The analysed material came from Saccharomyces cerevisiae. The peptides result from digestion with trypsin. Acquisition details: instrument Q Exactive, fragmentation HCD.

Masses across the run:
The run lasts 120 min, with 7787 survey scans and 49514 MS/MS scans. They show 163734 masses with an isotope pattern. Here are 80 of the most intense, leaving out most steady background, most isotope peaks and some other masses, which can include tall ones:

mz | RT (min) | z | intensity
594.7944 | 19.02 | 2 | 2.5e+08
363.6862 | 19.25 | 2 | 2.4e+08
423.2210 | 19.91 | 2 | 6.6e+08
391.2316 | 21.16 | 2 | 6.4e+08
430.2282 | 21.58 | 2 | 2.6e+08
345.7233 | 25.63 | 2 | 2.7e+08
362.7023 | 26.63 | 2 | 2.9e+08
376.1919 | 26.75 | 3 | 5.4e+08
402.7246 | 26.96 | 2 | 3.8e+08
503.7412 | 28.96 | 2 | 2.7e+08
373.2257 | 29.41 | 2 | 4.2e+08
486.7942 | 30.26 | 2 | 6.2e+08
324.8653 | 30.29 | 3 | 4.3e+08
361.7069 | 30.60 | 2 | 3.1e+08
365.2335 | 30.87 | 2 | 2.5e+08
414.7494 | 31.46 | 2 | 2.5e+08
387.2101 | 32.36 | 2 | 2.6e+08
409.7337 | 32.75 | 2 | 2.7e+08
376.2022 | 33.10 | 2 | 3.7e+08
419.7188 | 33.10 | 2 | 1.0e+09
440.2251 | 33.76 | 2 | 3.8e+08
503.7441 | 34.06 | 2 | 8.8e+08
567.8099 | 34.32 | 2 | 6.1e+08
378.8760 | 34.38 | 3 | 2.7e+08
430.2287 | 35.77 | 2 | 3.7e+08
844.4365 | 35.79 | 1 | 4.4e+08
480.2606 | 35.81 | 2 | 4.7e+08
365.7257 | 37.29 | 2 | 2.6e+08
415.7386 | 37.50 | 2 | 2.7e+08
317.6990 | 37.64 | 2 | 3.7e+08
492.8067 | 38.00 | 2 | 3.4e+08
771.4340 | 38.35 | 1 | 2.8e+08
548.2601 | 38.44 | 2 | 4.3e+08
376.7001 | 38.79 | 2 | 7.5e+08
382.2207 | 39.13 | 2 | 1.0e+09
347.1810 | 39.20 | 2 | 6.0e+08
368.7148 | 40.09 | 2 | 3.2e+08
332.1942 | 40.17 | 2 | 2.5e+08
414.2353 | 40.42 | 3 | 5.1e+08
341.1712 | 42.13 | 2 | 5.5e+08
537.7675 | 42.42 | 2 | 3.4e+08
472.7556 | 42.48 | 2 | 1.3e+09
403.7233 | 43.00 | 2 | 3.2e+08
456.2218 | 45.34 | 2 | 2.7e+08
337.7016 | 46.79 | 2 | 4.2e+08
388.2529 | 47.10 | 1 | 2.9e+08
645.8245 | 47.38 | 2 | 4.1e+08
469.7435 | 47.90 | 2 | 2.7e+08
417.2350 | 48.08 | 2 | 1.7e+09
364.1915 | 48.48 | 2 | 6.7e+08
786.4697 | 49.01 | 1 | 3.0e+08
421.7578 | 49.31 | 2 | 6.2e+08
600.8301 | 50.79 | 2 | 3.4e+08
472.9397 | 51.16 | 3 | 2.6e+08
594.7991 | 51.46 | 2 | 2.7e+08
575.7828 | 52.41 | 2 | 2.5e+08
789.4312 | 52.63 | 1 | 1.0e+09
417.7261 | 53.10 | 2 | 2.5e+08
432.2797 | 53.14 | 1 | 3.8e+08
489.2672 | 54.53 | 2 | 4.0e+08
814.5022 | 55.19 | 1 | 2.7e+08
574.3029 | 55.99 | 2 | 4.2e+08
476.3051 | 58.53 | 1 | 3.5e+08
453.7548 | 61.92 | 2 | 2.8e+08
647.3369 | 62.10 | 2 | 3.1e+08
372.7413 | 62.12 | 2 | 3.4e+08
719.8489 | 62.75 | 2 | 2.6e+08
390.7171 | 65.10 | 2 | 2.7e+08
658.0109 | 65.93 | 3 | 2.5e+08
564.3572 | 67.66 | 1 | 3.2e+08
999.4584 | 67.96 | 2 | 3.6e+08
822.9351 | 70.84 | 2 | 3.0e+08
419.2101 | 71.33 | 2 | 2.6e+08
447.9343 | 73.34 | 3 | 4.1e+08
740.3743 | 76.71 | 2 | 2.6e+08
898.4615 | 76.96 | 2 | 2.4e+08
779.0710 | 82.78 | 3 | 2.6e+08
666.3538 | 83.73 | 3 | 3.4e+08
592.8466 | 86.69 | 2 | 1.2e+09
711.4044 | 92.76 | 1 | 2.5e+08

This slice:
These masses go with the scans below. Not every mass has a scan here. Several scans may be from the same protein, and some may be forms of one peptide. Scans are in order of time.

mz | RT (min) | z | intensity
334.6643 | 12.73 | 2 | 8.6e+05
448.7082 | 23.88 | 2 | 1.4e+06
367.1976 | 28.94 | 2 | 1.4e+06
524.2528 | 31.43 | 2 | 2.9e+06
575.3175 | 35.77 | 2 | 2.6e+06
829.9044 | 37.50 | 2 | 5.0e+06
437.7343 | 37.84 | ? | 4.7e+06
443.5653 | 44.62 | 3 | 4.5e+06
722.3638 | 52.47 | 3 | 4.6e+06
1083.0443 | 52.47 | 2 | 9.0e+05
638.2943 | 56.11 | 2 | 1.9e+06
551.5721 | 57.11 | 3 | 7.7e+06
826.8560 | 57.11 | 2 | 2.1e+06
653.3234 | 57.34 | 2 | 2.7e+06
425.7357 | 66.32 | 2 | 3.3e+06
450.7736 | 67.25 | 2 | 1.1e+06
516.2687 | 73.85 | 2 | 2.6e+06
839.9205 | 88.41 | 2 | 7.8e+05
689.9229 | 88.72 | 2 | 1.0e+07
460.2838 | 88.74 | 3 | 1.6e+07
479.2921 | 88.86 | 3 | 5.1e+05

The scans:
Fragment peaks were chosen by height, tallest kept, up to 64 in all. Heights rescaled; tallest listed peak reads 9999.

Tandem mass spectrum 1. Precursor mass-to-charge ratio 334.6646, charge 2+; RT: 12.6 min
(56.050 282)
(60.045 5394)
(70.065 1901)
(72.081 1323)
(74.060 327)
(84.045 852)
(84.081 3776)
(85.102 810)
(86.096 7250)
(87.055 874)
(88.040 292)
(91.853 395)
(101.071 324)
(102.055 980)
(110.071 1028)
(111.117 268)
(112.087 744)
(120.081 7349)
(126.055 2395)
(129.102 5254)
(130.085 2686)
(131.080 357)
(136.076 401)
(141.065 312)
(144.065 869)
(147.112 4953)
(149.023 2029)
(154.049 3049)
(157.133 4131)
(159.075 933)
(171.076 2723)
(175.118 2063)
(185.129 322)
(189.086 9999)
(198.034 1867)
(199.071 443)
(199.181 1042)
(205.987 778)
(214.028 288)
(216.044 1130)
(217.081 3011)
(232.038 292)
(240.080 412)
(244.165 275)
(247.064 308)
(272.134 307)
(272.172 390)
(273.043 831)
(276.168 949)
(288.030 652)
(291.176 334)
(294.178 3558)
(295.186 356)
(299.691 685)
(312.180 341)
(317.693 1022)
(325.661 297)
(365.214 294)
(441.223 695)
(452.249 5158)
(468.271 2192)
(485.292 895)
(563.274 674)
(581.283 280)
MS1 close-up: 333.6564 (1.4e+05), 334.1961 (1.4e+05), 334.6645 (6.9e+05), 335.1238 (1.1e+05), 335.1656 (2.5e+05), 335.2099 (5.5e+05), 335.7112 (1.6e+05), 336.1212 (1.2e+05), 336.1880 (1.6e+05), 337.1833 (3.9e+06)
Peptide: no confident match

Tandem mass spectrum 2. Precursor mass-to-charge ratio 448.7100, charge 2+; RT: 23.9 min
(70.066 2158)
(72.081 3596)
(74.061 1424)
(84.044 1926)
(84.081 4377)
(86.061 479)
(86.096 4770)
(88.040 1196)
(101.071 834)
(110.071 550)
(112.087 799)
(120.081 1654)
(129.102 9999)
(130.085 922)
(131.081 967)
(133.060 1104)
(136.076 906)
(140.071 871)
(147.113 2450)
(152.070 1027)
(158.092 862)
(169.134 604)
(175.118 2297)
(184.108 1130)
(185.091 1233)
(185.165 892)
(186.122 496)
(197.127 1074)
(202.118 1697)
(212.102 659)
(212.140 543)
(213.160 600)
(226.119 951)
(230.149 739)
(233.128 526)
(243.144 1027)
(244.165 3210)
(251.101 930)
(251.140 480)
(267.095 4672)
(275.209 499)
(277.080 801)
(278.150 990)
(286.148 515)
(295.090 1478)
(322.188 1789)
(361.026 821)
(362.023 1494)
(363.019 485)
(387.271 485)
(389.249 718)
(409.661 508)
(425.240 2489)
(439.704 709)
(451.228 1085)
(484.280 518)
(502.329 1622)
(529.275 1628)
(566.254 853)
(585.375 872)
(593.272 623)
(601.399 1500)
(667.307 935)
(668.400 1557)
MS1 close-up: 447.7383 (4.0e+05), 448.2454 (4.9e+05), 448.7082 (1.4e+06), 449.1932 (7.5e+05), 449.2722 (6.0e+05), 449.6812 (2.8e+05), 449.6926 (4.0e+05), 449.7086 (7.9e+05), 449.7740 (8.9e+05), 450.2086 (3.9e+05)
Peptide: QTTDEFR 90%
Protein: 27S pre-rRNA (guanosine(2922)-2'-O)-methyltransferase (SPB1, P25582)
Interpreted peaks:
(70.066 2158) = n/a
(72.081 3596) = n/a
(74.061 1424) = T immonium
(84.044 1926) = E-H2O immonium
(84.081 4377) = n/a
(86.061 479) = n/a
(86.096 4770) = n/a
(88.040 1196) = D immonium
(101.071 834) = a1
(110.071 550) = n/a
(112.087 799) = R-NH3 immonium
(120.081 1654) = F immonium
(129.102 9999) = n/a
(130.085 922) = n/a
(131.081 967) = n/a
(133.060 1104) = n/a
(136.076 906) = n/a
(140.071 871) = n/a
(147.113 2450) = n/a
(152.070 1027) = n/a
(158.092 862) = y1-NH3
(169.134 604) = n/a
(175.118 2297) = y1
(184.108 1130) = n/a
(185.091 1233) = n/a
(185.165 892) = n/a
(186.122 496) = n/a
(197.127 1074) = n/a
(202.118 1697) = a2
(212.102 659) = b2-H2O
(212.140 543) = n/a
(213.160 600) = n/a
(226.119 951) = n/a
(230.149 739) = n/a
(233.128 526) = n/a
(243.144 1027) = n/a
(244.165 3210) = n/a
(251.101 930) = n/a
(251.140 480) = n/a
(267.095 4672) = n/a
(275.209 499) = n/a
(277.080 801) = n/a
(278.150 990) = n/a
(286.148 515) = n/a
(295.090 1478) = n/a
(322.188 1789) = y2
(361.026 821) = n/a
(362.023 1494) = n/a
(363.019 485) = n/a
(387.271 485) = n/a
(389.249 718) = n/a
(409.661 508) = n/a
(425.240 2489) = n/a
(439.704 709) = precursor-H2O²⁺
(451.228 1085) = y3
(484.280 518) = n/a
(502.329 1622) = n/a
(529.275 1628) = n/a
(566.254 853) = y4
(585.375 872) = n/a
(593.272 623) = n/a
(601.399 1500) = n/a
(667.307 935) = y5
(668.400 1557) = n/a

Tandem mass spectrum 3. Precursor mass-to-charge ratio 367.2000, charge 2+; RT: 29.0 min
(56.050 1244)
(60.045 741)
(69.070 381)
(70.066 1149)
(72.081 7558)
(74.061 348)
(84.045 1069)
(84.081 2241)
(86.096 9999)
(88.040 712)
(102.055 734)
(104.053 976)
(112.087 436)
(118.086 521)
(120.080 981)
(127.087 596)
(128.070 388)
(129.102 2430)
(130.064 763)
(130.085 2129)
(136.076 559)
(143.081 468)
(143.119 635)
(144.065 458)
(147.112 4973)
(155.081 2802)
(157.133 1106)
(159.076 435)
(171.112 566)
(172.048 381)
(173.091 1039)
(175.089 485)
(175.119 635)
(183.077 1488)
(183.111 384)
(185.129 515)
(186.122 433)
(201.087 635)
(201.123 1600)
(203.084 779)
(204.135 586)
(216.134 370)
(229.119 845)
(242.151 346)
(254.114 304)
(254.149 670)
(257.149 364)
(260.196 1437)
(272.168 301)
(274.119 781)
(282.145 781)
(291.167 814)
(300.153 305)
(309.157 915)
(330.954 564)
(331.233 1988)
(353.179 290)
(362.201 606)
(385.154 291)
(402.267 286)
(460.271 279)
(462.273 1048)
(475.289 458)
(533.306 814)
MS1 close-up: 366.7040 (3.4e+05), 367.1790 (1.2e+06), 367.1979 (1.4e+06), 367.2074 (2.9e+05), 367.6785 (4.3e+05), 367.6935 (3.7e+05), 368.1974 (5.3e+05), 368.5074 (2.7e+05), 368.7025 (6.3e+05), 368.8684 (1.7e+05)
Peptide: EAAMAIK 99%
Protein: 27S pre-rRNA (guanosine(2922)-2'-O)-methyltransferase (SPB1, P25582)
Interpreted peaks:
(56.050 1244) = n/a
(60.045 741) = n/a
(69.070 381) = n/a
(70.066 1149) = n/a
(72.081 7558) = n/a
(74.061 348) = n/a
(84.045 1069) = E-H2O immonium
(84.081 2241) = K-NH3 immonium
(86.096 9999) = L/I immonium
(88.040 712) = n/a
(102.055 734) = a1
(104.053 976) = M immonium
(112.087 436) = n/a
(118.086 521) = n/a
(120.080 981) = n/a
(127.087 596) = n/a
(128.070 388) = n/a
(129.102 2430) = y1-H2O
(130.064 763) = n/a
(130.085 2129) = y1-NH3
(136.076 559) = n/a
(143.081 468) = n/a
(143.119 635) = n/a
(144.065 458) = n/a
(147.112 4973) = y1
(155.081 2802) = n/a
(157.133 1106) = n/a
(159.076 435) = n/a
(171.112 566) = n/a
(172.048 381) = n/a
(173.091 1039) = a2
(175.089 485) = n/a
(175.119 635) = n/a
(183.077 1488) = b2-H2O
(183.111 384) = n/a
(185.129 515) = n/a
(186.122 433) = n/a
(201.087 635) = b2
(201.123 1600) = n/a
(203.084 779) = n/a
(204.135 586) = n/a
(216.134 370) = n/a
(229.119 845) = n/a
(242.151 346) = n/a
(254.114 304) = b3-H2O
(254.149 670) = n/a
(257.149 364) = n/a
(260.196 1437) = y2
(272.168 301) = n/a
(274.119 781) = int. AAM
(282.145 781) = n/a
(291.167 814) = n/a
(300.153 305) = n/a
(309.157 915) = n/a
(330.954 564) = n/a
(331.233 1988) = y3
(353.179 290) = n/a
(362.201 606) = n/a
(385.154 291) = b4-H2O
(402.267 286) = n/a
(460.271 279) = n/a
(462.273 1048) = y4
(475.289 458) = n/a
(533.306 814) = y5

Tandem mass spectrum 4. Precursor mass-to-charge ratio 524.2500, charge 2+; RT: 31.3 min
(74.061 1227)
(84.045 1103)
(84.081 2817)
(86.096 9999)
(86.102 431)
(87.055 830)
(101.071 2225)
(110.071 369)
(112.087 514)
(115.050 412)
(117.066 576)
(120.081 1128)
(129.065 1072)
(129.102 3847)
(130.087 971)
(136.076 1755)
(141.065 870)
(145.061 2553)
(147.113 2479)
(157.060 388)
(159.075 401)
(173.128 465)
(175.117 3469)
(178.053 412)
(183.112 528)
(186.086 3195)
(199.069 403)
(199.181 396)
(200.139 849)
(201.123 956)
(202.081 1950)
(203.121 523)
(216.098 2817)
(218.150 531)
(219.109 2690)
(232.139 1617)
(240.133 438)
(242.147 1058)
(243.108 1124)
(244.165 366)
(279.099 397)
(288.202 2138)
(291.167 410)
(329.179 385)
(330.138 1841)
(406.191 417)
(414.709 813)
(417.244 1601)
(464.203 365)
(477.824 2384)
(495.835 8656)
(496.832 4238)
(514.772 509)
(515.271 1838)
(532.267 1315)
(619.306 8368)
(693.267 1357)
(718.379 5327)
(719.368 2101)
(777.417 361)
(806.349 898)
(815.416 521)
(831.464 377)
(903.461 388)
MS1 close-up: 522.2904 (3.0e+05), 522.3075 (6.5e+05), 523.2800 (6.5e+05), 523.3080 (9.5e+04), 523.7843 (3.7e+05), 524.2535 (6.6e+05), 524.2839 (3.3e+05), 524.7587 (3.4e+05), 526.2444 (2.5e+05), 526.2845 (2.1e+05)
Peptide: AGLINDDSDK 98%
Protein: 27S pre-rRNA (guanosine(2922)-2'-O)-methyltransferase (SPB1, P25582)
Interpreted peaks:
(74.061 1227) = n/a
(84.045 1103) = n/a
(84.081 2817) = K-NH3 immonium
(86.096 9999) = L/I immonium
(86.102 431) = n/a
(87.055 830) = N immonium
(101.071 2225) = a2
(110.071 369) = n/a
(112.087 514) = n/a
(115.050 412) = n/a
(117.066 576) = n/a
(120.081 1128) = n/a
(129.065 1072) = b2
(129.102 3847) = y1-H2O
(130.087 971) = y1-NH3
(136.076 1755) = n/a
(141.065 870) = n/a
(145.061 2553) = n/a
(147.113 2479) = y1
(157.060 388) = n/a
(159.075 401) = n/a
(173.128 465) = n/a
(175.117 3469) = n/a
(178.053 412) = n/a
(183.112 528) = n/a
(186.086 3195) = n/a
(199.069 403) = n/a
(199.181 396) = n/a
(200.139 849) = n/a
(201.123 956) = n/a
(202.081 1950) = n/a
(203.121 523) = n/a
(216.098 2817) = n/a
(218.150 531) = n/a
(219.109 2690) = n/a
(232.139 1617) = n/a
(240.133 438) = n/a
(242.147 1058) = b3
(243.108 1124) = n/a
(244.165 366) = n/a
(279.099 397) = n/a
(288.202 2138) = n/a
(291.167 410) = n/a
(329.179 385) = n/a
(330.138 1841) = n/a
(406.191 417) = n/a
(414.709 813) = n/a
(417.244 1601) = n/a
(464.203 365) = y4
(477.824 2384) = n/a
(495.835 8656) = n/a
(496.832 4238) = n/a
(514.772 509) = n/a
(515.271 1838) = n/a
(532.267 1315) = n/a
(619.306 8368) = n/a
(693.267 1357) = y6
(718.379 5327) = n/a
(719.368 2101) = n/a
(777.417 361) = n/a
(806.349 898) = y7
(815.416 521) = n/a
(831.464 377) = n/a
(903.461 388) = n/a

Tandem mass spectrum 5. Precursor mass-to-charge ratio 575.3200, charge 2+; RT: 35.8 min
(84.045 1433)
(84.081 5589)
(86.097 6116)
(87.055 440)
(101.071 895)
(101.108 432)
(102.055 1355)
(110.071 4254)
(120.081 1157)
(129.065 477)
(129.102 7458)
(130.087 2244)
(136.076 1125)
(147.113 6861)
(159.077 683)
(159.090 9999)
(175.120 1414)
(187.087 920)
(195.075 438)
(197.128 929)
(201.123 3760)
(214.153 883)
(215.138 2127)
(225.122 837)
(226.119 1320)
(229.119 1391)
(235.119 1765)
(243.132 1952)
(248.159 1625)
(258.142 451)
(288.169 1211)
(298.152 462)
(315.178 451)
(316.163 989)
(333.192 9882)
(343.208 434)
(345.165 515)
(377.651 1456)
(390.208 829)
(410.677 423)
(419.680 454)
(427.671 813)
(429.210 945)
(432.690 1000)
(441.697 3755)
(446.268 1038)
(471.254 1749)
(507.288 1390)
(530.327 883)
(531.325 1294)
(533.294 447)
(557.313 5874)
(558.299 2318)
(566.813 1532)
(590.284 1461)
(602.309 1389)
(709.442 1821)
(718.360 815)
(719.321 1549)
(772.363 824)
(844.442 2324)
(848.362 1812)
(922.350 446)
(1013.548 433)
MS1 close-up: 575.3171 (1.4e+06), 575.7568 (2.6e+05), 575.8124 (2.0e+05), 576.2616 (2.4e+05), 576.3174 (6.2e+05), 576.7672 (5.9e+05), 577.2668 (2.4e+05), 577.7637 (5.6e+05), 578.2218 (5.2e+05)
Peptide: unknown

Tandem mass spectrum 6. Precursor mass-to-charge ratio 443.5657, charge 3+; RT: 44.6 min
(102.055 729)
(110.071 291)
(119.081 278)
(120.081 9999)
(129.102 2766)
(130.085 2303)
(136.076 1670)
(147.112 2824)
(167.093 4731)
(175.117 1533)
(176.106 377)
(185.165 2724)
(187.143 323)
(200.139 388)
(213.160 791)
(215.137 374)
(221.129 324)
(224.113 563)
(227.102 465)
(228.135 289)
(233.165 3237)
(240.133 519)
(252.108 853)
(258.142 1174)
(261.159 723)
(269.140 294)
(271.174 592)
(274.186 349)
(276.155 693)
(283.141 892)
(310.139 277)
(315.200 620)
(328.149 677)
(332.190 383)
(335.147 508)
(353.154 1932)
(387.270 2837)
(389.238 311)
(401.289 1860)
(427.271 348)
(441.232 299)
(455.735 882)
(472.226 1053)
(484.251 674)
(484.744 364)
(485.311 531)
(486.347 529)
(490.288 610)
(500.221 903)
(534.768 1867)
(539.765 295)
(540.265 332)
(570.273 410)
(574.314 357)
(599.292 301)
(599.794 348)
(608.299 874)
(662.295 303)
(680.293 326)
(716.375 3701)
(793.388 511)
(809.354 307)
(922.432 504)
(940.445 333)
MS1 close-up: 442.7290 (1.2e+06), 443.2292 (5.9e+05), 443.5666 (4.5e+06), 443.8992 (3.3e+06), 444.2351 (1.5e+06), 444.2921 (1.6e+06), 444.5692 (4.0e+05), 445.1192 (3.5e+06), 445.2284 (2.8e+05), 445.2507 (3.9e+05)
Peptide: LFTGH[Carbamidomethyl]PETLEK 90%
Protein: Myoglobin (MB, P68082, Equus caballus), a common contaminant
Interpreted peaks:
(102.055 729) = E immonium
(110.071 291) = H immonium
(119.081 278) = n/a
(120.081 9999) = F immonium
(129.102 2766) = y1-H2O
(130.085 2303) = y1-NH3
(136.076 1670) = n/a
(147.112 2824) = y1
(167.093 4731) = n/a
(175.117 1533) = n/a
(176.106 377) = n/a
(185.165 2724) = n/a
(187.143 323) = int. TL-CO
(200.139 388) = n/a
(213.160 791) = n/a
(215.137 374) = int. TL
(221.129 324) = n/a
(224.113 563) = int. GH[Carbamidomethyl]-CO
(227.102 465) = int. PE
(228.135 289) = n/a
(233.165 3237) = a2
(240.133 519) = n/a
(252.108 853) = int. GH[Carbamidomethyl]
(258.142 1174) = y2-H2O
(261.159 723) = b2
(269.140 294) = n/a
(271.174 592) = n/a
(274.186 349) = n/a
(276.155 693) = y2
(283.141 892) = n/a
(310.139 277) = int. PET-H2O
(315.200 620) = n/a
(328.149 677) = int. PET
(332.190 383) = n/a
(335.147 508) = int. TGH[Carbamidomethyl]-H2O
(353.154 1932) = int. TGH[Carbamidomethyl]
(387.270 2837) = n/a
(389.238 311) = y3
(401.289 1860) = n/a
(427.271 348) = n/a
(441.232 299) = int. PETL
(455.735 882) = y7²⁺
(472.226 1053) = n/a
(484.251 674) = y8²⁺
(484.744 364) = n/a
(485.311 531) = n/a
(486.347 529) = n/a
(490.288 610) = y4
(500.221 903) = int. FTGH[Carbamidomethyl]
(534.768 1867) = y9²⁺
(539.765 295) = n/a
(540.265 332) = n/a
(570.273 410) = int. PETLE
(574.314 357) = n/a
(599.292 301) = y10-H2O²⁺
(599.794 348) = y10-NH3²⁺
(608.299 874) = y10²⁺
(662.295 303) = n/a
(680.293 326) = n/a
(716.375 3701) = y6
(793.388 511) = n/a
(809.354 307) = n/a
(922.432 504) = b8-H2O
(940.445 333) = b8

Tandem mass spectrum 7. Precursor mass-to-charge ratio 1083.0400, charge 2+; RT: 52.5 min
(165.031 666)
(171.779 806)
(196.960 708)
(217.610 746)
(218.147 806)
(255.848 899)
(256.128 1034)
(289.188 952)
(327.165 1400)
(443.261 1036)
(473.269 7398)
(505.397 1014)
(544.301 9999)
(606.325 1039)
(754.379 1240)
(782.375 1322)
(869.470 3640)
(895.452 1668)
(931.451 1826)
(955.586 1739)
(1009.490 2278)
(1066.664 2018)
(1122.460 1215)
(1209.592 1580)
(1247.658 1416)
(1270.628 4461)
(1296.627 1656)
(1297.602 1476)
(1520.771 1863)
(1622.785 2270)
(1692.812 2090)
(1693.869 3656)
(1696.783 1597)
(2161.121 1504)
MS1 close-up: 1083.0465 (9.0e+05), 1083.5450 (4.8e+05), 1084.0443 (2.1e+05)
Peptide: ITGQASSHLNAESPLDAPSAAK 90%
Protein: Golgi to ER traffic protein 2 (GET2, P40056)
Interpreted peaks:
(165.031 666) = n/a
(171.779 806) = n/a
(196.960 708) = n/a
(217.610 746) = n/a
(218.147 806) = y2
(255.848 899) = n/a
(256.128 1034) = int. APS
(289.188 952) = y3
(327.165 1400) = int. APSA
(443.261 1036) = n/a
(473.269 7398) = y5
(505.397 1014) = n/a
(544.301 9999) = y6
(606.325 1039) = n/a
(754.379 1240) = a8
(782.375 1322) = b8
(869.470 3640) = y9
(895.452 1668) = b9
(931.451 1826) = n/a
(955.586 1739) = n/a
(1009.490 2278) = b10
(1066.664 2018) = n/a
(1122.460 1215) = n/a
(1209.592 1580) = b12
(1247.658 1416) = n/a
(1270.628 4461) = y13
(1296.627 1656) = b13
(1297.602 1476) = n/a
(1520.771 1863) = y15
(1622.785 2270) = n/a
(1692.812 2090) = b17
(1693.869 3656) = n/a
(1696.783 1597) = n/a
(2161.121 1504) = n/a

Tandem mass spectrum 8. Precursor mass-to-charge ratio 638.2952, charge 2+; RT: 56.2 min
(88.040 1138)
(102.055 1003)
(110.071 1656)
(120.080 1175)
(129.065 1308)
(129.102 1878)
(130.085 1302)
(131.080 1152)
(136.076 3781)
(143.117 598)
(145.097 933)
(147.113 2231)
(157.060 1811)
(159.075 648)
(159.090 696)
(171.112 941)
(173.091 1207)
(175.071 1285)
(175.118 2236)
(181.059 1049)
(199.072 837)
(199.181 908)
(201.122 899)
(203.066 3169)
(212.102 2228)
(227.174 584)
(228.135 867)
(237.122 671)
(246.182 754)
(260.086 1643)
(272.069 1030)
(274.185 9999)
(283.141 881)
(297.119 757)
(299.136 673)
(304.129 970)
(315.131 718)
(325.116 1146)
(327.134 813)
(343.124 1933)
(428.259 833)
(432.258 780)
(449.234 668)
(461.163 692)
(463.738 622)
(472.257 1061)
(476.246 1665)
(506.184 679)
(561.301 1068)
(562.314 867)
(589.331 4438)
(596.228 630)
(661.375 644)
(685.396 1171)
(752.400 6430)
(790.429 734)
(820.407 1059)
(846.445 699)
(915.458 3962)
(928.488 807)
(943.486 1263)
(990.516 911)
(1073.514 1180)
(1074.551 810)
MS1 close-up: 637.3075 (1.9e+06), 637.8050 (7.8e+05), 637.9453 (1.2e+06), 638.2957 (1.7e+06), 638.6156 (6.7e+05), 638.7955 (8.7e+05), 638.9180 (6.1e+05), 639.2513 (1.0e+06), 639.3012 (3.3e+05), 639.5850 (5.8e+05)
Peptide: SDGTYYLSDVR 99%
Protein: High-affinity glucose transporter HXT2 (HXT2, P23585)
Interpreted peaks:
(88.040 1138) = D immonium
(102.055 1003) = n/a
(110.071 1656) = n/a
(120.080 1175) = n/a
(129.065 1308) = n/a
(129.102 1878) = n/a
(130.085 1302) = n/a
(131.080 1152) = int. GT-CO
(136.076 3781) = Y immonium
(143.117 598) = n/a
(145.097 933) = n/a
(147.113 2231) = n/a
(157.060 1811) = n/a
(159.075 648) = int. GT
(159.090 696) = n/a
(171.112 941) = n/a
(173.091 1207) = n/a
(175.071 1285) = a2
(175.118 2236) = y1
(181.059 1049) = n/a
(199.072 837) = n/a
(199.181 908) = n/a
(201.122 899) = int. LS
(203.066 3169) = b2
(212.102 2228) = n/a
(227.174 584) = n/a
(228.135 867) = n/a
(237.122 671) = n/a
(246.182 754) = n/a
(260.086 1643) = b3
(272.069 1030) = n/a
(274.185 9999) = y2
(283.141 881) = n/a
(297.119 757) = n/a
(299.136 673) = int. YY-CO
(304.129 970) = n/a
(315.131 718) = n/a
(325.116 1146) = n/a
(327.134 813) = int. YY
(343.124 1933) = b4-H2O
(428.259 833) = n/a
(432.258 780) = n/a
(449.234 668) = y7-H2O²⁺
(461.163 692) = n/a
(463.738 622) = n/a
(472.257 1061) = n/a
(476.246 1665) = y4
(506.184 679) = b5-H2O
(561.301 1068) = n/a
(562.314 867) = n/a
(589.331 4438) = y5
(596.228 630) = n/a
(661.375 644) = n/a
(685.396 1171) = n/a
(752.400 6430) = y6
(790.429 734) = n/a
(820.407 1059) = n/a
(846.445 699) = n/a
(915.458 3962) = y7
(928.488 807) = n/a
(943.486 1263) = n/a
(990.516 911) = n/a
(1073.514 1180) = y9
(1074.551 810) = n/a

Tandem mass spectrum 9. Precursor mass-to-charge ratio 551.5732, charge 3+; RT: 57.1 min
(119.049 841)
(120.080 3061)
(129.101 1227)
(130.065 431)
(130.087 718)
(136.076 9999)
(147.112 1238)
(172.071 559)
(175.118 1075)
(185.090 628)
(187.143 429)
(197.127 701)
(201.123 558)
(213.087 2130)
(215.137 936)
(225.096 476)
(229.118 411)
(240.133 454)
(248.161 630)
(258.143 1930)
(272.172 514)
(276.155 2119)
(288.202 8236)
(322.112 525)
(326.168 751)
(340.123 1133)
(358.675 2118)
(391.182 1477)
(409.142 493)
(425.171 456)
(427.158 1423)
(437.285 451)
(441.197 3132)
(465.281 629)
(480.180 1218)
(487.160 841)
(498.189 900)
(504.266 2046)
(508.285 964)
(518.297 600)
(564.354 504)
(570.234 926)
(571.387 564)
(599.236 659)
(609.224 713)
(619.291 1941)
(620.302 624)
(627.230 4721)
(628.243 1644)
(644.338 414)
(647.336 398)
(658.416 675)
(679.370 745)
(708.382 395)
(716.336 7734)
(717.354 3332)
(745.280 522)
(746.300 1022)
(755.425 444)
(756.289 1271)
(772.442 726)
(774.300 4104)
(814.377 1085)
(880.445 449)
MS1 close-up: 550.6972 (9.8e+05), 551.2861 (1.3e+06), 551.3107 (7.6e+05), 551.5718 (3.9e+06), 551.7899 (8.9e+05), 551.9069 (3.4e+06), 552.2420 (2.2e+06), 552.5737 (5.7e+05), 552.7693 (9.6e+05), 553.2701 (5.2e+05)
Peptide: DSHSAEFYPDIDEK 99%
Protein: CTP synthase 1 (URA7, P28274)
Interpreted peaks:
(119.049 841) = n/a
(120.080 3061) = F immonium
(129.101 1227) = y1-H2O
(130.065 431) = n/a
(130.087 718) = y1-NH3
(136.076 9999) = Y immonium
(147.112 1238) = y1
(172.071 559) = n/a
(175.118 1075) = n/a
(185.090 628) = int. PD-CO
(187.143 429) = n/a
(197.127 701) = n/a
(201.123 558) = int. DI-CO
(213.087 2130) = int. PD
(215.137 936) = n/a
(225.096 476) = int. SH
(229.118 411) = int. DI
(240.133 454) = n/a
(248.161 630) = n/a
(258.143 1930) = y2-H2O
(272.172 514) = n/a
(276.155 2119) = y2
(288.202 8236) = n/a
(322.112 525) = b3-H2O
(326.168 751) = int. PDI
(340.123 1133) = b3
(358.675 2118) = y6²⁺
(391.182 1477) = y3
(409.142 493) = b4-H2O
(425.171 456) = n/a
(427.158 1423) = b4
(437.285 451) = n/a
(441.197 3132) = int. PDID
(465.281 629) = n/a
(480.180 1218) = b5-H2O
(487.160 841) = n/a
(498.189 900) = b5
(504.266 2046) = y4
(508.285 964) = n/a
(518.297 600) = n/a
(564.354 504) = n/a
(570.234 926) = int. PDIDE
(571.387 564) = n/a
(599.236 659) = a6
(609.224 713) = b6-H2O
(619.291 1941) = y5
(620.302 624) = n/a
(627.230 4721) = b6
(628.243 1644) = n/a
(644.338 414) = n/a
(647.336 398) = n/a
(658.416 675) = n/a
(679.370 745) = n/a
(708.382 395) = n/a
(716.336 7734) = y6
(717.354 3332) = n/a
(745.280 522) = n/a
(746.300 1022) = n/a
(755.425 444) = n/a
(756.289 1271) = b7-H2O
(772.442 726) = n/a
(774.300 4104) = b7
(814.377 1085) = n/a
(880.445 449) = n/a

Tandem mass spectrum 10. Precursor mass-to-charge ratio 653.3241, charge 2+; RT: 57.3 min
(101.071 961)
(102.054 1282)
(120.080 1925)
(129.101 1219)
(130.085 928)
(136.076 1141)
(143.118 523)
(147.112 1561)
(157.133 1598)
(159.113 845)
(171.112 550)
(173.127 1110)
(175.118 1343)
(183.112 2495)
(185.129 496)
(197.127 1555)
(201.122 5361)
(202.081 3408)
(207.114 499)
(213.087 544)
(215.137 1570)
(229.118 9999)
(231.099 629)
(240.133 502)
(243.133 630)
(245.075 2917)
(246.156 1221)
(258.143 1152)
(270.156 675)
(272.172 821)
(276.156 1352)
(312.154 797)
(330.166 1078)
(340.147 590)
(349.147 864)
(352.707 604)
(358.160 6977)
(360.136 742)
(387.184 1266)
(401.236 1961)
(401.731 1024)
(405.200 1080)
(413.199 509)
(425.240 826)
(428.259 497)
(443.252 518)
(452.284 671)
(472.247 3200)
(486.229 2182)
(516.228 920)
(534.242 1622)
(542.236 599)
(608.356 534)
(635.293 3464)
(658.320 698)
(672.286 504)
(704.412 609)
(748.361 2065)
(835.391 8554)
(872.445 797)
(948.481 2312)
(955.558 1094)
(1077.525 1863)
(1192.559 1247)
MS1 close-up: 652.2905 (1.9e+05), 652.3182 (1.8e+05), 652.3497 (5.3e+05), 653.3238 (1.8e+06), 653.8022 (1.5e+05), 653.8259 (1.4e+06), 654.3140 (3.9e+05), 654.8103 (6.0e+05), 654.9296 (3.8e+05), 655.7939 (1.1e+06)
Peptide: LDEISLTEEEK 99%
Protein: CTP synthase 1 (URA7, P28274)
Interpreted peaks:
(101.071 961) = n/a
(102.054 1282) = E immonium
(120.080 1925) = n/a
(129.101 1219) = y1-H2O
(130.085 928) = y1-NH3
(136.076 1141) = n/a
(143.118 523) = n/a
(147.112 1561) = y1
(157.133 1598) = n/a
(159.113 845) = n/a
(171.112 550) = n/a
(173.127 1110) = n/a
(175.118 1343) = n/a
(183.112 2495) = n/a
(185.129 496) = n/a
(197.127 1555) = int. LT-H2O
(201.122 5361) = a2
(202.081 3408) = n/a
(207.114 499) = n/a
(213.087 544) = int. TE-H2O
(215.137 1570) = int. LT
(229.118 9999) = b2
(231.099 629) = int. TE
(240.133 502) = n/a
(243.133 630) = int. EI
(245.075 2917) = int. DE
(246.156 1221) = n/a
(258.143 1152) = y2-H2O
(270.156 675) = n/a
(272.172 821) = n/a
(276.156 1352) = y2
(312.154 797) = n/a
(330.166 1078) = a3
(340.147 590) = b3-H2O
(349.147 864) = n/a
(352.707 604) = n/a
(358.160 6977) = b3
(360.136 742) = n/a
(387.184 1266) = y3-H2O
(401.236 1961) = n/a
(401.731 1024) = n/a
(405.200 1080) = y3
(413.199 509) = n/a
(425.240 826) = n/a
(428.259 497) = n/a
(443.252 518) = int. EISL
(452.284 671) = n/a
(472.247 3200) = n/a
(486.229 2182) = n/a
(516.228 920) = y4-H2O
(534.242 1622) = y4
(542.236 599) = n/a
(608.356 534) = n/a
(635.293 3464) = y5
(658.320 698) = n/a
(672.286 504) = n/a
(704.412 609) = n/a
(748.361 2065) = y6
(835.391 8554) = y7
(872.445 797) = n/a
(948.481 2312) = y8
(955.558 1094) = n/a
(1077.525 1863) = y9
(1192.559 1247) = y10

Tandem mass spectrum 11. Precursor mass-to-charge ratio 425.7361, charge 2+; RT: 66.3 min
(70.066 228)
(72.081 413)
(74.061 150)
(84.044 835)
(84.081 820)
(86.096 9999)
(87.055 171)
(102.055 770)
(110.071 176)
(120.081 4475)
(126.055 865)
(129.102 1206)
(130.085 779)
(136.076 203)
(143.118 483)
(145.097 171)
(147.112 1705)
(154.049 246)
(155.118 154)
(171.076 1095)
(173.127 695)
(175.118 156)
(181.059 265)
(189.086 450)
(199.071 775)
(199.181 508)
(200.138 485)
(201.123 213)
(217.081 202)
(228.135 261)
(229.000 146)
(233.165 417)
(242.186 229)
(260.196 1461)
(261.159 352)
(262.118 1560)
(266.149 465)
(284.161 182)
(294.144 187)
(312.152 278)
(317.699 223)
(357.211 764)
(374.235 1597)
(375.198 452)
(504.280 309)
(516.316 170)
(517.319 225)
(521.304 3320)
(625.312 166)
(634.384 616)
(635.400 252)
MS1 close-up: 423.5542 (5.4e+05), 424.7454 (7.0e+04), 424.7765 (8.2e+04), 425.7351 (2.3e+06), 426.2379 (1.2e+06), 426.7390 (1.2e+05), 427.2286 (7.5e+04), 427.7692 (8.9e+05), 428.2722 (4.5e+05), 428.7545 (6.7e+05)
Peptide: ESLFNLK 99%
Protein: 27S pre-rRNA (guanosine(2922)-2'-O)-methyltransferase (SPB1, P25582) (or a close relative)
Interpreted peaks:
(70.066 228) = n/a
(72.081 413) = n/a
(74.061 150) = n/a
(84.044 835) = E-H2O immonium
(84.081 820) = K-NH3 immonium
(86.096 9999) = L/I immonium
(87.055 171) = N immonium
(102.055 770) = a1
(110.071 176) = n/a
(120.081 4475) = F immonium
(126.055 865) = n/a
(129.102 1206) = y1-H2O
(130.085 779) = y1-NH3
(136.076 203) = n/a
(143.118 483) = n/a
(145.097 171) = n/a
(147.112 1705) = y1
(154.049 246) = n/a
(155.118 154) = n/a
(171.076 1095) = n/a
(173.127 695) = int. SL-CO
(175.118 156) = n/a
(181.059 265) = n/a
(189.086 450) = a2
(199.071 775) = b2-H2O
(199.181 508) = n/a
(200.138 485) = int. NL-CO
(201.123 213) = int. SL
(217.081 202) = b2
(228.135 261) = int. NL
(229.000 146) = n/a
(233.165 417) = n/a
(242.186 229) = y2-H2O
(260.196 1461) = y2
(261.159 352) = y4²⁺
(262.118 1560) = int. FN
(266.149 465) = n/a
(284.161 182) = n/a
(294.144 187) = n/a
(312.152 278) = b3-H2O
(317.699 223) = y5²⁺
(357.211 764) = y3-NH3
(374.235 1597) = y3
(375.198 452) = n/a
(504.280 309) = y4-NH3
(516.316 170) = n/a
(517.319 225) = n/a
(521.304 3320) = y4
(625.312 166) = n/a
(634.384 616) = y5
(635.400 252) = n/a

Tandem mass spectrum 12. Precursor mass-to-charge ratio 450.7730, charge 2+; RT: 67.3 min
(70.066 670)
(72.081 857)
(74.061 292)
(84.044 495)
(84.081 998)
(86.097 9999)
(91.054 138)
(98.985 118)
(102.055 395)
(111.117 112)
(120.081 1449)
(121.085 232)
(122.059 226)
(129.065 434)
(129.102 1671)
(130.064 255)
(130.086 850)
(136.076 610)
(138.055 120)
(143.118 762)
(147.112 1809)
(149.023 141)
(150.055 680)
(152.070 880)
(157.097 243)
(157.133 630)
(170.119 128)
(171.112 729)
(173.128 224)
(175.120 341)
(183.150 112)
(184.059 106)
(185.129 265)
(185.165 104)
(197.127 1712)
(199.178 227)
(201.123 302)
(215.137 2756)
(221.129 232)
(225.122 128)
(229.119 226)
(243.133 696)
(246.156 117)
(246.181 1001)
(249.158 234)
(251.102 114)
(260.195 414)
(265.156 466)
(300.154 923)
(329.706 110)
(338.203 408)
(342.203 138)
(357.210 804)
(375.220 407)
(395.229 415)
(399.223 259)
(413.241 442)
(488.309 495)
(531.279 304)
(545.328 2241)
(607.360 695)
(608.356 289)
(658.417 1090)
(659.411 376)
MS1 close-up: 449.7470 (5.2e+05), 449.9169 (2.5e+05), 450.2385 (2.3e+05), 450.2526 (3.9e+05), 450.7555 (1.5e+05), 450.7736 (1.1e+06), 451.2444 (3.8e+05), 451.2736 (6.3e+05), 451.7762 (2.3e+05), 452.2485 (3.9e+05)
Peptide: EILGIEVK 99%
Protein: 27S pre-rRNA (guanosine(2922)-2'-O)-methyltransferase (SPB1, P25582)
Interpreted peaks:
(70.066 670) = n/a
(72.081 857) = V immonium
(74.061 292) = n/a
(84.044 495) = E-H2O immonium
(84.081 998) = K-NH3 immonium
(86.097 9999) = L/I immonium
(91.054 138) = n/a
(98.985 118) = n/a
(102.055 395) = a1
(111.117 112) = n/a
(120.081 1449) = n/a
(121.085 232) = n/a
(122.059 226) = n/a
(129.065 434) = n/a
(129.102 1671) = y1-H2O
(130.064 255) = n/a
(130.086 850) = y1-NH3
(136.076 610) = n/a
(138.055 120) = n/a
(143.118 762) = int. LG-CO
(147.112 1809) = y1
(149.023 141) = n/a
(150.055 680) = n/a
(152.070 880) = n/a
(157.097 243) = n/a
(157.133 630) = n/a
(170.119 128) = n/a
(171.112 729) = int. LG
(173.128 224) = n/a
(175.120 341) = n/a
(183.150 112) = n/a
(184.059 106) = n/a
(185.129 265) = n/a
(185.165 104) = n/a
(197.127 1712) = n/a
(199.178 227) = n/a
(201.123 302) = int. EV-CO
(215.137 2756) = a2
(221.129 232) = n/a
(225.122 128) = b2-H2O
(229.119 226) = int. EV
(243.133 696) = b2
(246.156 117) = n/a
(246.181 1001) = y2
(249.158 234) = n/a
(251.102 114) = n/a
(260.195 414) = n/a
(265.156 466) = n/a
(300.154 923) = int. GIE
(329.706 110) = y6²⁺
(338.203 408) = b3-H2O
(342.203 138) = int. IEV
(357.210 804) = y3-H2O
(375.220 407) = y3
(395.229 415) = b4-H2O
(399.223 259) = int. GIEV
(413.241 442) = b4
(488.309 495) = y4
(531.279 304) = n/a
(545.328 2241) = y5
(607.360 695) = n/a
(608.356 289) = n/a
(658.417 1090) = y6
(659.411 376) = n/a

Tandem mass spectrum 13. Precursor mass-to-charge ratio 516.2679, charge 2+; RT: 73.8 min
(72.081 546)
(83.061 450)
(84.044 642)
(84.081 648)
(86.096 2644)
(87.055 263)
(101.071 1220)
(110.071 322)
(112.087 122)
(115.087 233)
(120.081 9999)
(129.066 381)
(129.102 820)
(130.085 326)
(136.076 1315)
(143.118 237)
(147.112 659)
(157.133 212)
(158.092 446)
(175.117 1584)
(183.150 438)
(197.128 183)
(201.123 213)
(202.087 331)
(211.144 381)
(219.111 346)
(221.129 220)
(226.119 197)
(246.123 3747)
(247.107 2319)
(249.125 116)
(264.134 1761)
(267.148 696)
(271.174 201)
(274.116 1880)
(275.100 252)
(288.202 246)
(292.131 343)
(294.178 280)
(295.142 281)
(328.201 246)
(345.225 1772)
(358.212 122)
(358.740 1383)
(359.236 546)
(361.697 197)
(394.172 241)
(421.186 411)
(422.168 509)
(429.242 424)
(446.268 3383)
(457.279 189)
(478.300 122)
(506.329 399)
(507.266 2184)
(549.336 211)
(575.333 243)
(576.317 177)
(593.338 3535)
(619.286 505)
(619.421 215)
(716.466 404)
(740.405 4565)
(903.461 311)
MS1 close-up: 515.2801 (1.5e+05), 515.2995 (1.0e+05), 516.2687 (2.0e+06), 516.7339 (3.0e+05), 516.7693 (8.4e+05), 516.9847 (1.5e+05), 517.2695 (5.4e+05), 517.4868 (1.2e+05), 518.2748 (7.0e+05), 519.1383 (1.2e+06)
Peptide: QYFFTGLR 99%
Protein: Mitochondrial import receptor subunit TOM40 (TOM40, P23644)
Interpreted peaks:
(72.081 546) = n/a
(83.061 450) = n/a
(84.044 642) = Q-NH3 immonium
(84.081 648) = n/a
(86.096 2644) = L/I immonium
(87.055 263) = n/a
(101.071 1220) = a1
(110.071 322) = n/a
(112.087 122) = R-NH3 immonium
(115.087 233) = n/a
(120.081 9999) = F immonium
(129.066 381) = n/a
(129.102 820) = n/a
(130.085 326) = n/a
(136.076 1315) = Y immonium
(143.118 237) = n/a
(147.112 659) = n/a
(157.133 212) = n/a
(158.092 446) = y1-NH3
(175.117 1584) = y1
(183.150 438) = n/a
(197.128 183) = n/a
(201.123 213) = n/a
(202.087 331) = n/a
(211.144 381) = n/a
(219.111 346) = n/a
(221.129 220) = n/a
(226.119 197) = n/a
(246.123 3747) = n/a
(247.107 2319) = n/a
(249.125 116) = n/a
(264.134 1761) = a2
(267.148 696) = int. FF-CO
(271.174 201) = y2-NH3
(274.116 1880) = b2-H2O
(275.100 252) = b2-NH3
(288.202 246) = y2
(292.131 343) = b2
(294.178 280) = n/a
(295.142 281) = int. FF
(328.201 246) = y3-NH3
(345.225 1772) = y3
(358.212 122) = n/a
(358.740 1383) = n/a
(359.236 546) = n/a
(361.697 197) = y6-H2O²⁺
(394.172 241) = n/a
(421.186 411) = b3-H2O
(422.168 509) = b3-NH3
(429.242 424) = y4-NH3
(446.268 3383) = y4
(457.279 189) = n/a
(478.300 122) = n/a
(506.329 399) = n/a
(507.266 2184) = precursor-H2O²⁺
(549.336 211) = n/a
(575.333 243) = y5-H2O
(576.317 177) = y5-NH3
(593.338 3535) = y5
(619.286 505) = n/a
(619.421 215) = n/a
(716.466 404) = n/a
(740.405 4565) = y6
(903.461 311) = y7

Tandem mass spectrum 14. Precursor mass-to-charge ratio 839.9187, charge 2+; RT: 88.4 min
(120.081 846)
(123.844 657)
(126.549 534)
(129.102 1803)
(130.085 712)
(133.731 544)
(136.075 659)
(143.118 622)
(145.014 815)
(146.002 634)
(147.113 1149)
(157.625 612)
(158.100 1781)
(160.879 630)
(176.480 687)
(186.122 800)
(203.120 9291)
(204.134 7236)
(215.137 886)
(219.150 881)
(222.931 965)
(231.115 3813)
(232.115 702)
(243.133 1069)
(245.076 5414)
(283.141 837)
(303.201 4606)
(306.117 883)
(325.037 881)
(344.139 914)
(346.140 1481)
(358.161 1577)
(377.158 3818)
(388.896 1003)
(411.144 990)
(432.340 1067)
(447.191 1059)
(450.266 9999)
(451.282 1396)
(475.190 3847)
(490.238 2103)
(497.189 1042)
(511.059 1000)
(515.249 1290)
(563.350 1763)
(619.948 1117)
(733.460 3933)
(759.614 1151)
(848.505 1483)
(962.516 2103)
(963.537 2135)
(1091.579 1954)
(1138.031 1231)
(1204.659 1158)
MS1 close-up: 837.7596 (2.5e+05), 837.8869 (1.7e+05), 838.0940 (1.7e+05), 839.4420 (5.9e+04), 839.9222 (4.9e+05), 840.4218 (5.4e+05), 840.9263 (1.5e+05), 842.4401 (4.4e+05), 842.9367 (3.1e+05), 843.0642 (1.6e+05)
Peptide: MVDELENN[Deamidated]GLIFVGK 95%; else MVDELEN[Deamidated]NGLIFVGK 5%
Localization is not certain.
Protein: CTP synthase 1 (URA7, P28274)
Interpreted peaks, taking the likeliest candidate:
(120.081 846) = F immonium
(123.844 657) = n/a
(126.549 534) = n/a
(129.102 1803) = y1-H2O
(130.085 712) = y1-NH3
(133.731 544) = n/a
(136.075 659) = n/a
(143.118 622) = n/a
(145.014 815) = n/a
(146.002 634) = n/a
(147.113 1149) = y1
(157.625 612) = n/a
(158.100 1781) = n/a
(160.879 630) = n/a
(176.480 687) = n/a
(186.122 800) = y2-H2O
(203.120 9291) = a2
(204.134 7236) = y2
(215.137 886) = int. EL-CO
(219.150 881) = n/a
(222.931 965) = n/a
(231.115 3813) = b2
(232.115 702) = n/a
(243.133 1069) = int. EL
(245.076 5414) = int. DE
(283.141 837) = n/a
(303.201 4606) = y3
(306.117 883) = n/a
(325.037 881) = n/a
(344.139 914) = n/a
(346.140 1481) = b3
(358.161 1577) = int. DEL
(377.158 3818) = n/a
(388.896 1003) = n/a
(411.144 990) = n/a
(432.340 1067) = n/a
(447.191 1059) = a4
(450.266 9999) = y4
(451.282 1396) = n/a
(475.190 3847) = b4
(490.238 2103) = n/a
(497.189 1042) = n/a
(511.059 1000) = n/a
(515.249 1290) = n/a
(563.350 1763) = y5
(619.948 1117) = n/a
(733.460 3933) = y7
(759.614 1151) = n/a
(848.505 1483) = n/a
(962.516 2103) = y9
(963.537 2135) = n/a
(1091.579 1954) = y10
(1138.031 1231) = n/a
(1204.659 1158) = y11

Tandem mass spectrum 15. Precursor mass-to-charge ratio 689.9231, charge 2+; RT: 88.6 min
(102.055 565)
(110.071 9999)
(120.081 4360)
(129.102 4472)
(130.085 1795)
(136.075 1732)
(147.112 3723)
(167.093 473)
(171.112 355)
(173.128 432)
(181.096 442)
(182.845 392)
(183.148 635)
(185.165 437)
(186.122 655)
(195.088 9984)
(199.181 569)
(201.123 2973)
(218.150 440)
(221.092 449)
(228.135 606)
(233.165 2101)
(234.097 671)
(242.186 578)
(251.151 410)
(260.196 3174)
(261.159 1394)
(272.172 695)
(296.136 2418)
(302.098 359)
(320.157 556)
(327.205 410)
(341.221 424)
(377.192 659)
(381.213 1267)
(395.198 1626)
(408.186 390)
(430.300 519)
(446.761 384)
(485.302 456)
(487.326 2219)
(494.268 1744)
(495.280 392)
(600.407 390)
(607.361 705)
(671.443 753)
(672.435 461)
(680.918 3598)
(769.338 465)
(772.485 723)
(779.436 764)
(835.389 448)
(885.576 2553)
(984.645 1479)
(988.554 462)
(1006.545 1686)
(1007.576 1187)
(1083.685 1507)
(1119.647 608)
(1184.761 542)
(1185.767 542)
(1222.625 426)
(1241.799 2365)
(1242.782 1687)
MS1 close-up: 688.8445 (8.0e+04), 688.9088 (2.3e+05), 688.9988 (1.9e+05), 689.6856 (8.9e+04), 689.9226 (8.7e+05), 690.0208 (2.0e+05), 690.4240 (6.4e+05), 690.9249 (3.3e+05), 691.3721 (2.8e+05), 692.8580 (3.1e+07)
Peptide: HGTVVLTALGGILK 99%
Protein: Myoglobin (MB, P68082, Equus caballus), a common contaminant
Interpreted peaks:
(102.055 565) = n/a
(110.071 9999) = H immonium
(120.081 4360) = n/a
(129.102 4472) = y1-H2O
(130.085 1795) = y1-NH3
(136.075 1732) = n/a
(147.112 3723) = y1
(167.093 473) = a2
(171.112 355) = int. LG
(173.128 432) = int. TV-CO
(181.096 442) = n/a
(182.845 392) = n/a
(183.148 635) = n/a
(185.165 437) = n/a
(186.122 655) = n/a
(195.088 9984) = b2
(199.181 569) = n/a
(201.123 2973) = int. TV
(218.150 440) = n/a
(221.092 449) = n/a
(228.135 606) = int. LGG
(233.165 2101) = n/a
(234.097 671) = n/a
(242.186 578) = y2-H2O
(251.151 410) = n/a
(260.196 3174) = y2
(261.159 1394) = n/a
(272.172 695) = n/a
(296.136 2418) = b3
(302.098 359) = n/a
(320.157 556) = n/a
(327.205 410) = n/a
(341.221 424) = n/a
(377.192 659) = b4-H2O
(381.213 1267) = b8-H2O²⁺
(395.198 1626) = b4
(408.186 390) = n/a
(430.300 519) = y4
(446.761 384) = b9²⁺
(485.302 456) = n/a
(487.326 2219) = y5
(494.268 1744) = b5
(495.280 392) = n/a
(600.407 390) = y6
(607.361 705) = b6
(671.443 753) = y7
(672.435 461) = n/a
(680.918 3598) = precursor-H2O²⁺
(769.338 465) = n/a
(772.485 723) = y8
(779.436 764) = b8
(835.389 448) = n/a
(885.576 2553) = y9
(984.645 1479) = y10
(988.554 462) = b11-H2O
(1006.545 1686) = n/a
(1007.576 1187) = n/a
(1083.685 1507) = n/a
(1119.647 608) = b12
(1184.761 542) = y12
(1185.767 542) = y12 iso1
(1222.625 426) = n/a
(1241.799 2365) = y13
(1242.782 1687) = n/a

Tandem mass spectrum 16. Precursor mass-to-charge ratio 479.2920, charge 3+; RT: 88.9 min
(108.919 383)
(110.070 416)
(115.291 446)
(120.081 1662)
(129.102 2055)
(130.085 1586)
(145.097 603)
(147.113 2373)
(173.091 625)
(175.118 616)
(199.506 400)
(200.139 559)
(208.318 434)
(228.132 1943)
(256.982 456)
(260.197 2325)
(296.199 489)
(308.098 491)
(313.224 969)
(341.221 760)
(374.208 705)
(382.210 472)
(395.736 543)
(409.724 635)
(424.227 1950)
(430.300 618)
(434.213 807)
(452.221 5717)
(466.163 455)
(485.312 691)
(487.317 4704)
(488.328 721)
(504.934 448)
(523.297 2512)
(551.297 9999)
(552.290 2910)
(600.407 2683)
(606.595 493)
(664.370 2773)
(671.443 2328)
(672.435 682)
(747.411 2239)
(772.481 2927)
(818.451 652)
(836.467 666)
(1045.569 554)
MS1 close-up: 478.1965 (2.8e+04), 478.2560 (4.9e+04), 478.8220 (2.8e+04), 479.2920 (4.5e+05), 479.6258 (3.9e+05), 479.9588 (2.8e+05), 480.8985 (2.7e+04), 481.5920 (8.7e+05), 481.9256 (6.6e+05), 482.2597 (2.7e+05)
Against scan 15, this peptide measures about 57.02 Da heavier. Recurring here: scan 15's y1, y2, y4, y5, y6, y7 and y8. Shifted by that mass: scan 15's b4 to 452.22, b5 to 551.30, b6 to 664.37, b8 to 836.47.
Peptide: [Carbamidomethyl]-HGTVVLTALGGILK 55%; else H[Carbamidomethyl]GTVVLTALGGILK 15%
Localization is not certain.
Protein: Myoglobin (MB, P68082, Equus caballus), a common contaminant, if the peptide is right
Interpreted peaks, taking the likeliest candidate:
(108.919 383) = n/a
(110.070 416) = H immonium
(115.291 446) = n/a
(120.081 1662) = n/a
(129.102 2055) = y1-H2O
(130.085 1586) = y1-NH3
(145.097 603) = int. TA-CO
(147.113 2373) = y1
(173.091 625) = int. TA
(175.118 616) = n/a
(199.506 400) = n/a
(200.139 559) = n/a
(208.318 434) = n/a
(228.132 1943) = int. LGG
(256.982 456) = n/a
(260.197 2325) = y2
(296.199 489) = n/a
(308.098 491) = n/a
(313.224 969) = n/a
(341.221 760) = n/a
(374.208 705) = b7-H2O²⁺
(382.210 472) = n/a
(395.736 543) = n/a
(409.724 635) = b8-H2O²⁺
(424.227 1950) = a4
(430.300 618) = y4
(434.213 807) = b4-H2O
(452.221 5717) = b4
(466.163 455) = n/a
(485.312 691) = n/a
(487.317 4704) = y5
(488.328 721) = n/a
(504.934 448) = n/a
(523.297 2512) = b11-H2O²⁺
(551.297 9999) = b5
(552.290 2910) = n/a
(600.407 2683) = y6
(606.595 493) = n/a
(664.370 2773) = b6
(671.443 2328) = y7
(672.435 682) = n/a
(747.411 2239) = b7-H2O
(772.481 2927) = y8
(818.451 652) = b8-H2O
(836.467 666) = b8
(1045.569 554) = b11-H2O

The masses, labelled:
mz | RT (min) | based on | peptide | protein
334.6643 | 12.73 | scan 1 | unknown | -
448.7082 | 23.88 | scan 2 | QTTDEFR | SPB1
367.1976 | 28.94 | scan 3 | EAAMAIK | SPB1
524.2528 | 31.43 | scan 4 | AGLINDDSDK | SPB1
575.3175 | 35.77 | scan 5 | unknown | -
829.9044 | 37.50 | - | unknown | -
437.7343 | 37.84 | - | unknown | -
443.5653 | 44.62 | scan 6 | LFTGH[Carbamidomethyl]PETLEK | MB of Equus caballus, a contaminant
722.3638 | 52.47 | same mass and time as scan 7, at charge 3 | ITGQASSHLNAESPLDAPSAAK | GET2
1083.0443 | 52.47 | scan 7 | ITGQASSHLNAESPLDAPSAAK | GET2
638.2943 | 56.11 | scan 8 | SDGTYYLSDVR | HXT2
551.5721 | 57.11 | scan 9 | DSHSAEFYPDIDEK | URA7
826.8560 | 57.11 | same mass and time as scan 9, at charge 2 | DSHSAEFYPDIDEK | URA7
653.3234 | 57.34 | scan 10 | LDEISLTEEEK | URA7
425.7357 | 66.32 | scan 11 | ESLFNLK | SPB1 (or a close relative)
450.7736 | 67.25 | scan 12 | EILGIEVK | SPB1
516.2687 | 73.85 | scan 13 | QYFFTGLR | TOM40
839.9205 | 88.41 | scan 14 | MVDELENN[Deamidated]GLIFVGK (site uncertain) | URA7
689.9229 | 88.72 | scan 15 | HGTVVLTALGGILK | MB of Equus caballus, a contaminant
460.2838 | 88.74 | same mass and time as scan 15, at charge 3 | HGTVVLTALGGILK | MB of Equus caballus, a contaminant
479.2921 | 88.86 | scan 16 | [Carbamidomethyl]-HGTVVLTALGGILK (uncertain) | MB of Equus caballus, a contaminant, if the peptide is right

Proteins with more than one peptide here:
- Scans 2, 3, 4, 11 and 12: 5 peptides of 27S pre-rRNA (guanosine(2922)-2'-O)-methyltransferase (SPB1, P25582). These scans cover residues 295-301, 327-334, 405-411, 716-722 and 758-767 of its 841 residues. 1 of the peptides could also come from a close relative.
- Scans 6 and 15: 2 peptides of Myoglobin (MB, P68082, Equus caballus), a common contaminant. These scans cover residues 33-43 and 65-78 of its 154 residues. Scan 16 may belong here too.
- Scans 9, 10 and 14: 3 peptides of CTP synthase 1 (URA7, P28274). These scans cover residues 270-280, 423-436 and 497-511 of its 579 residues.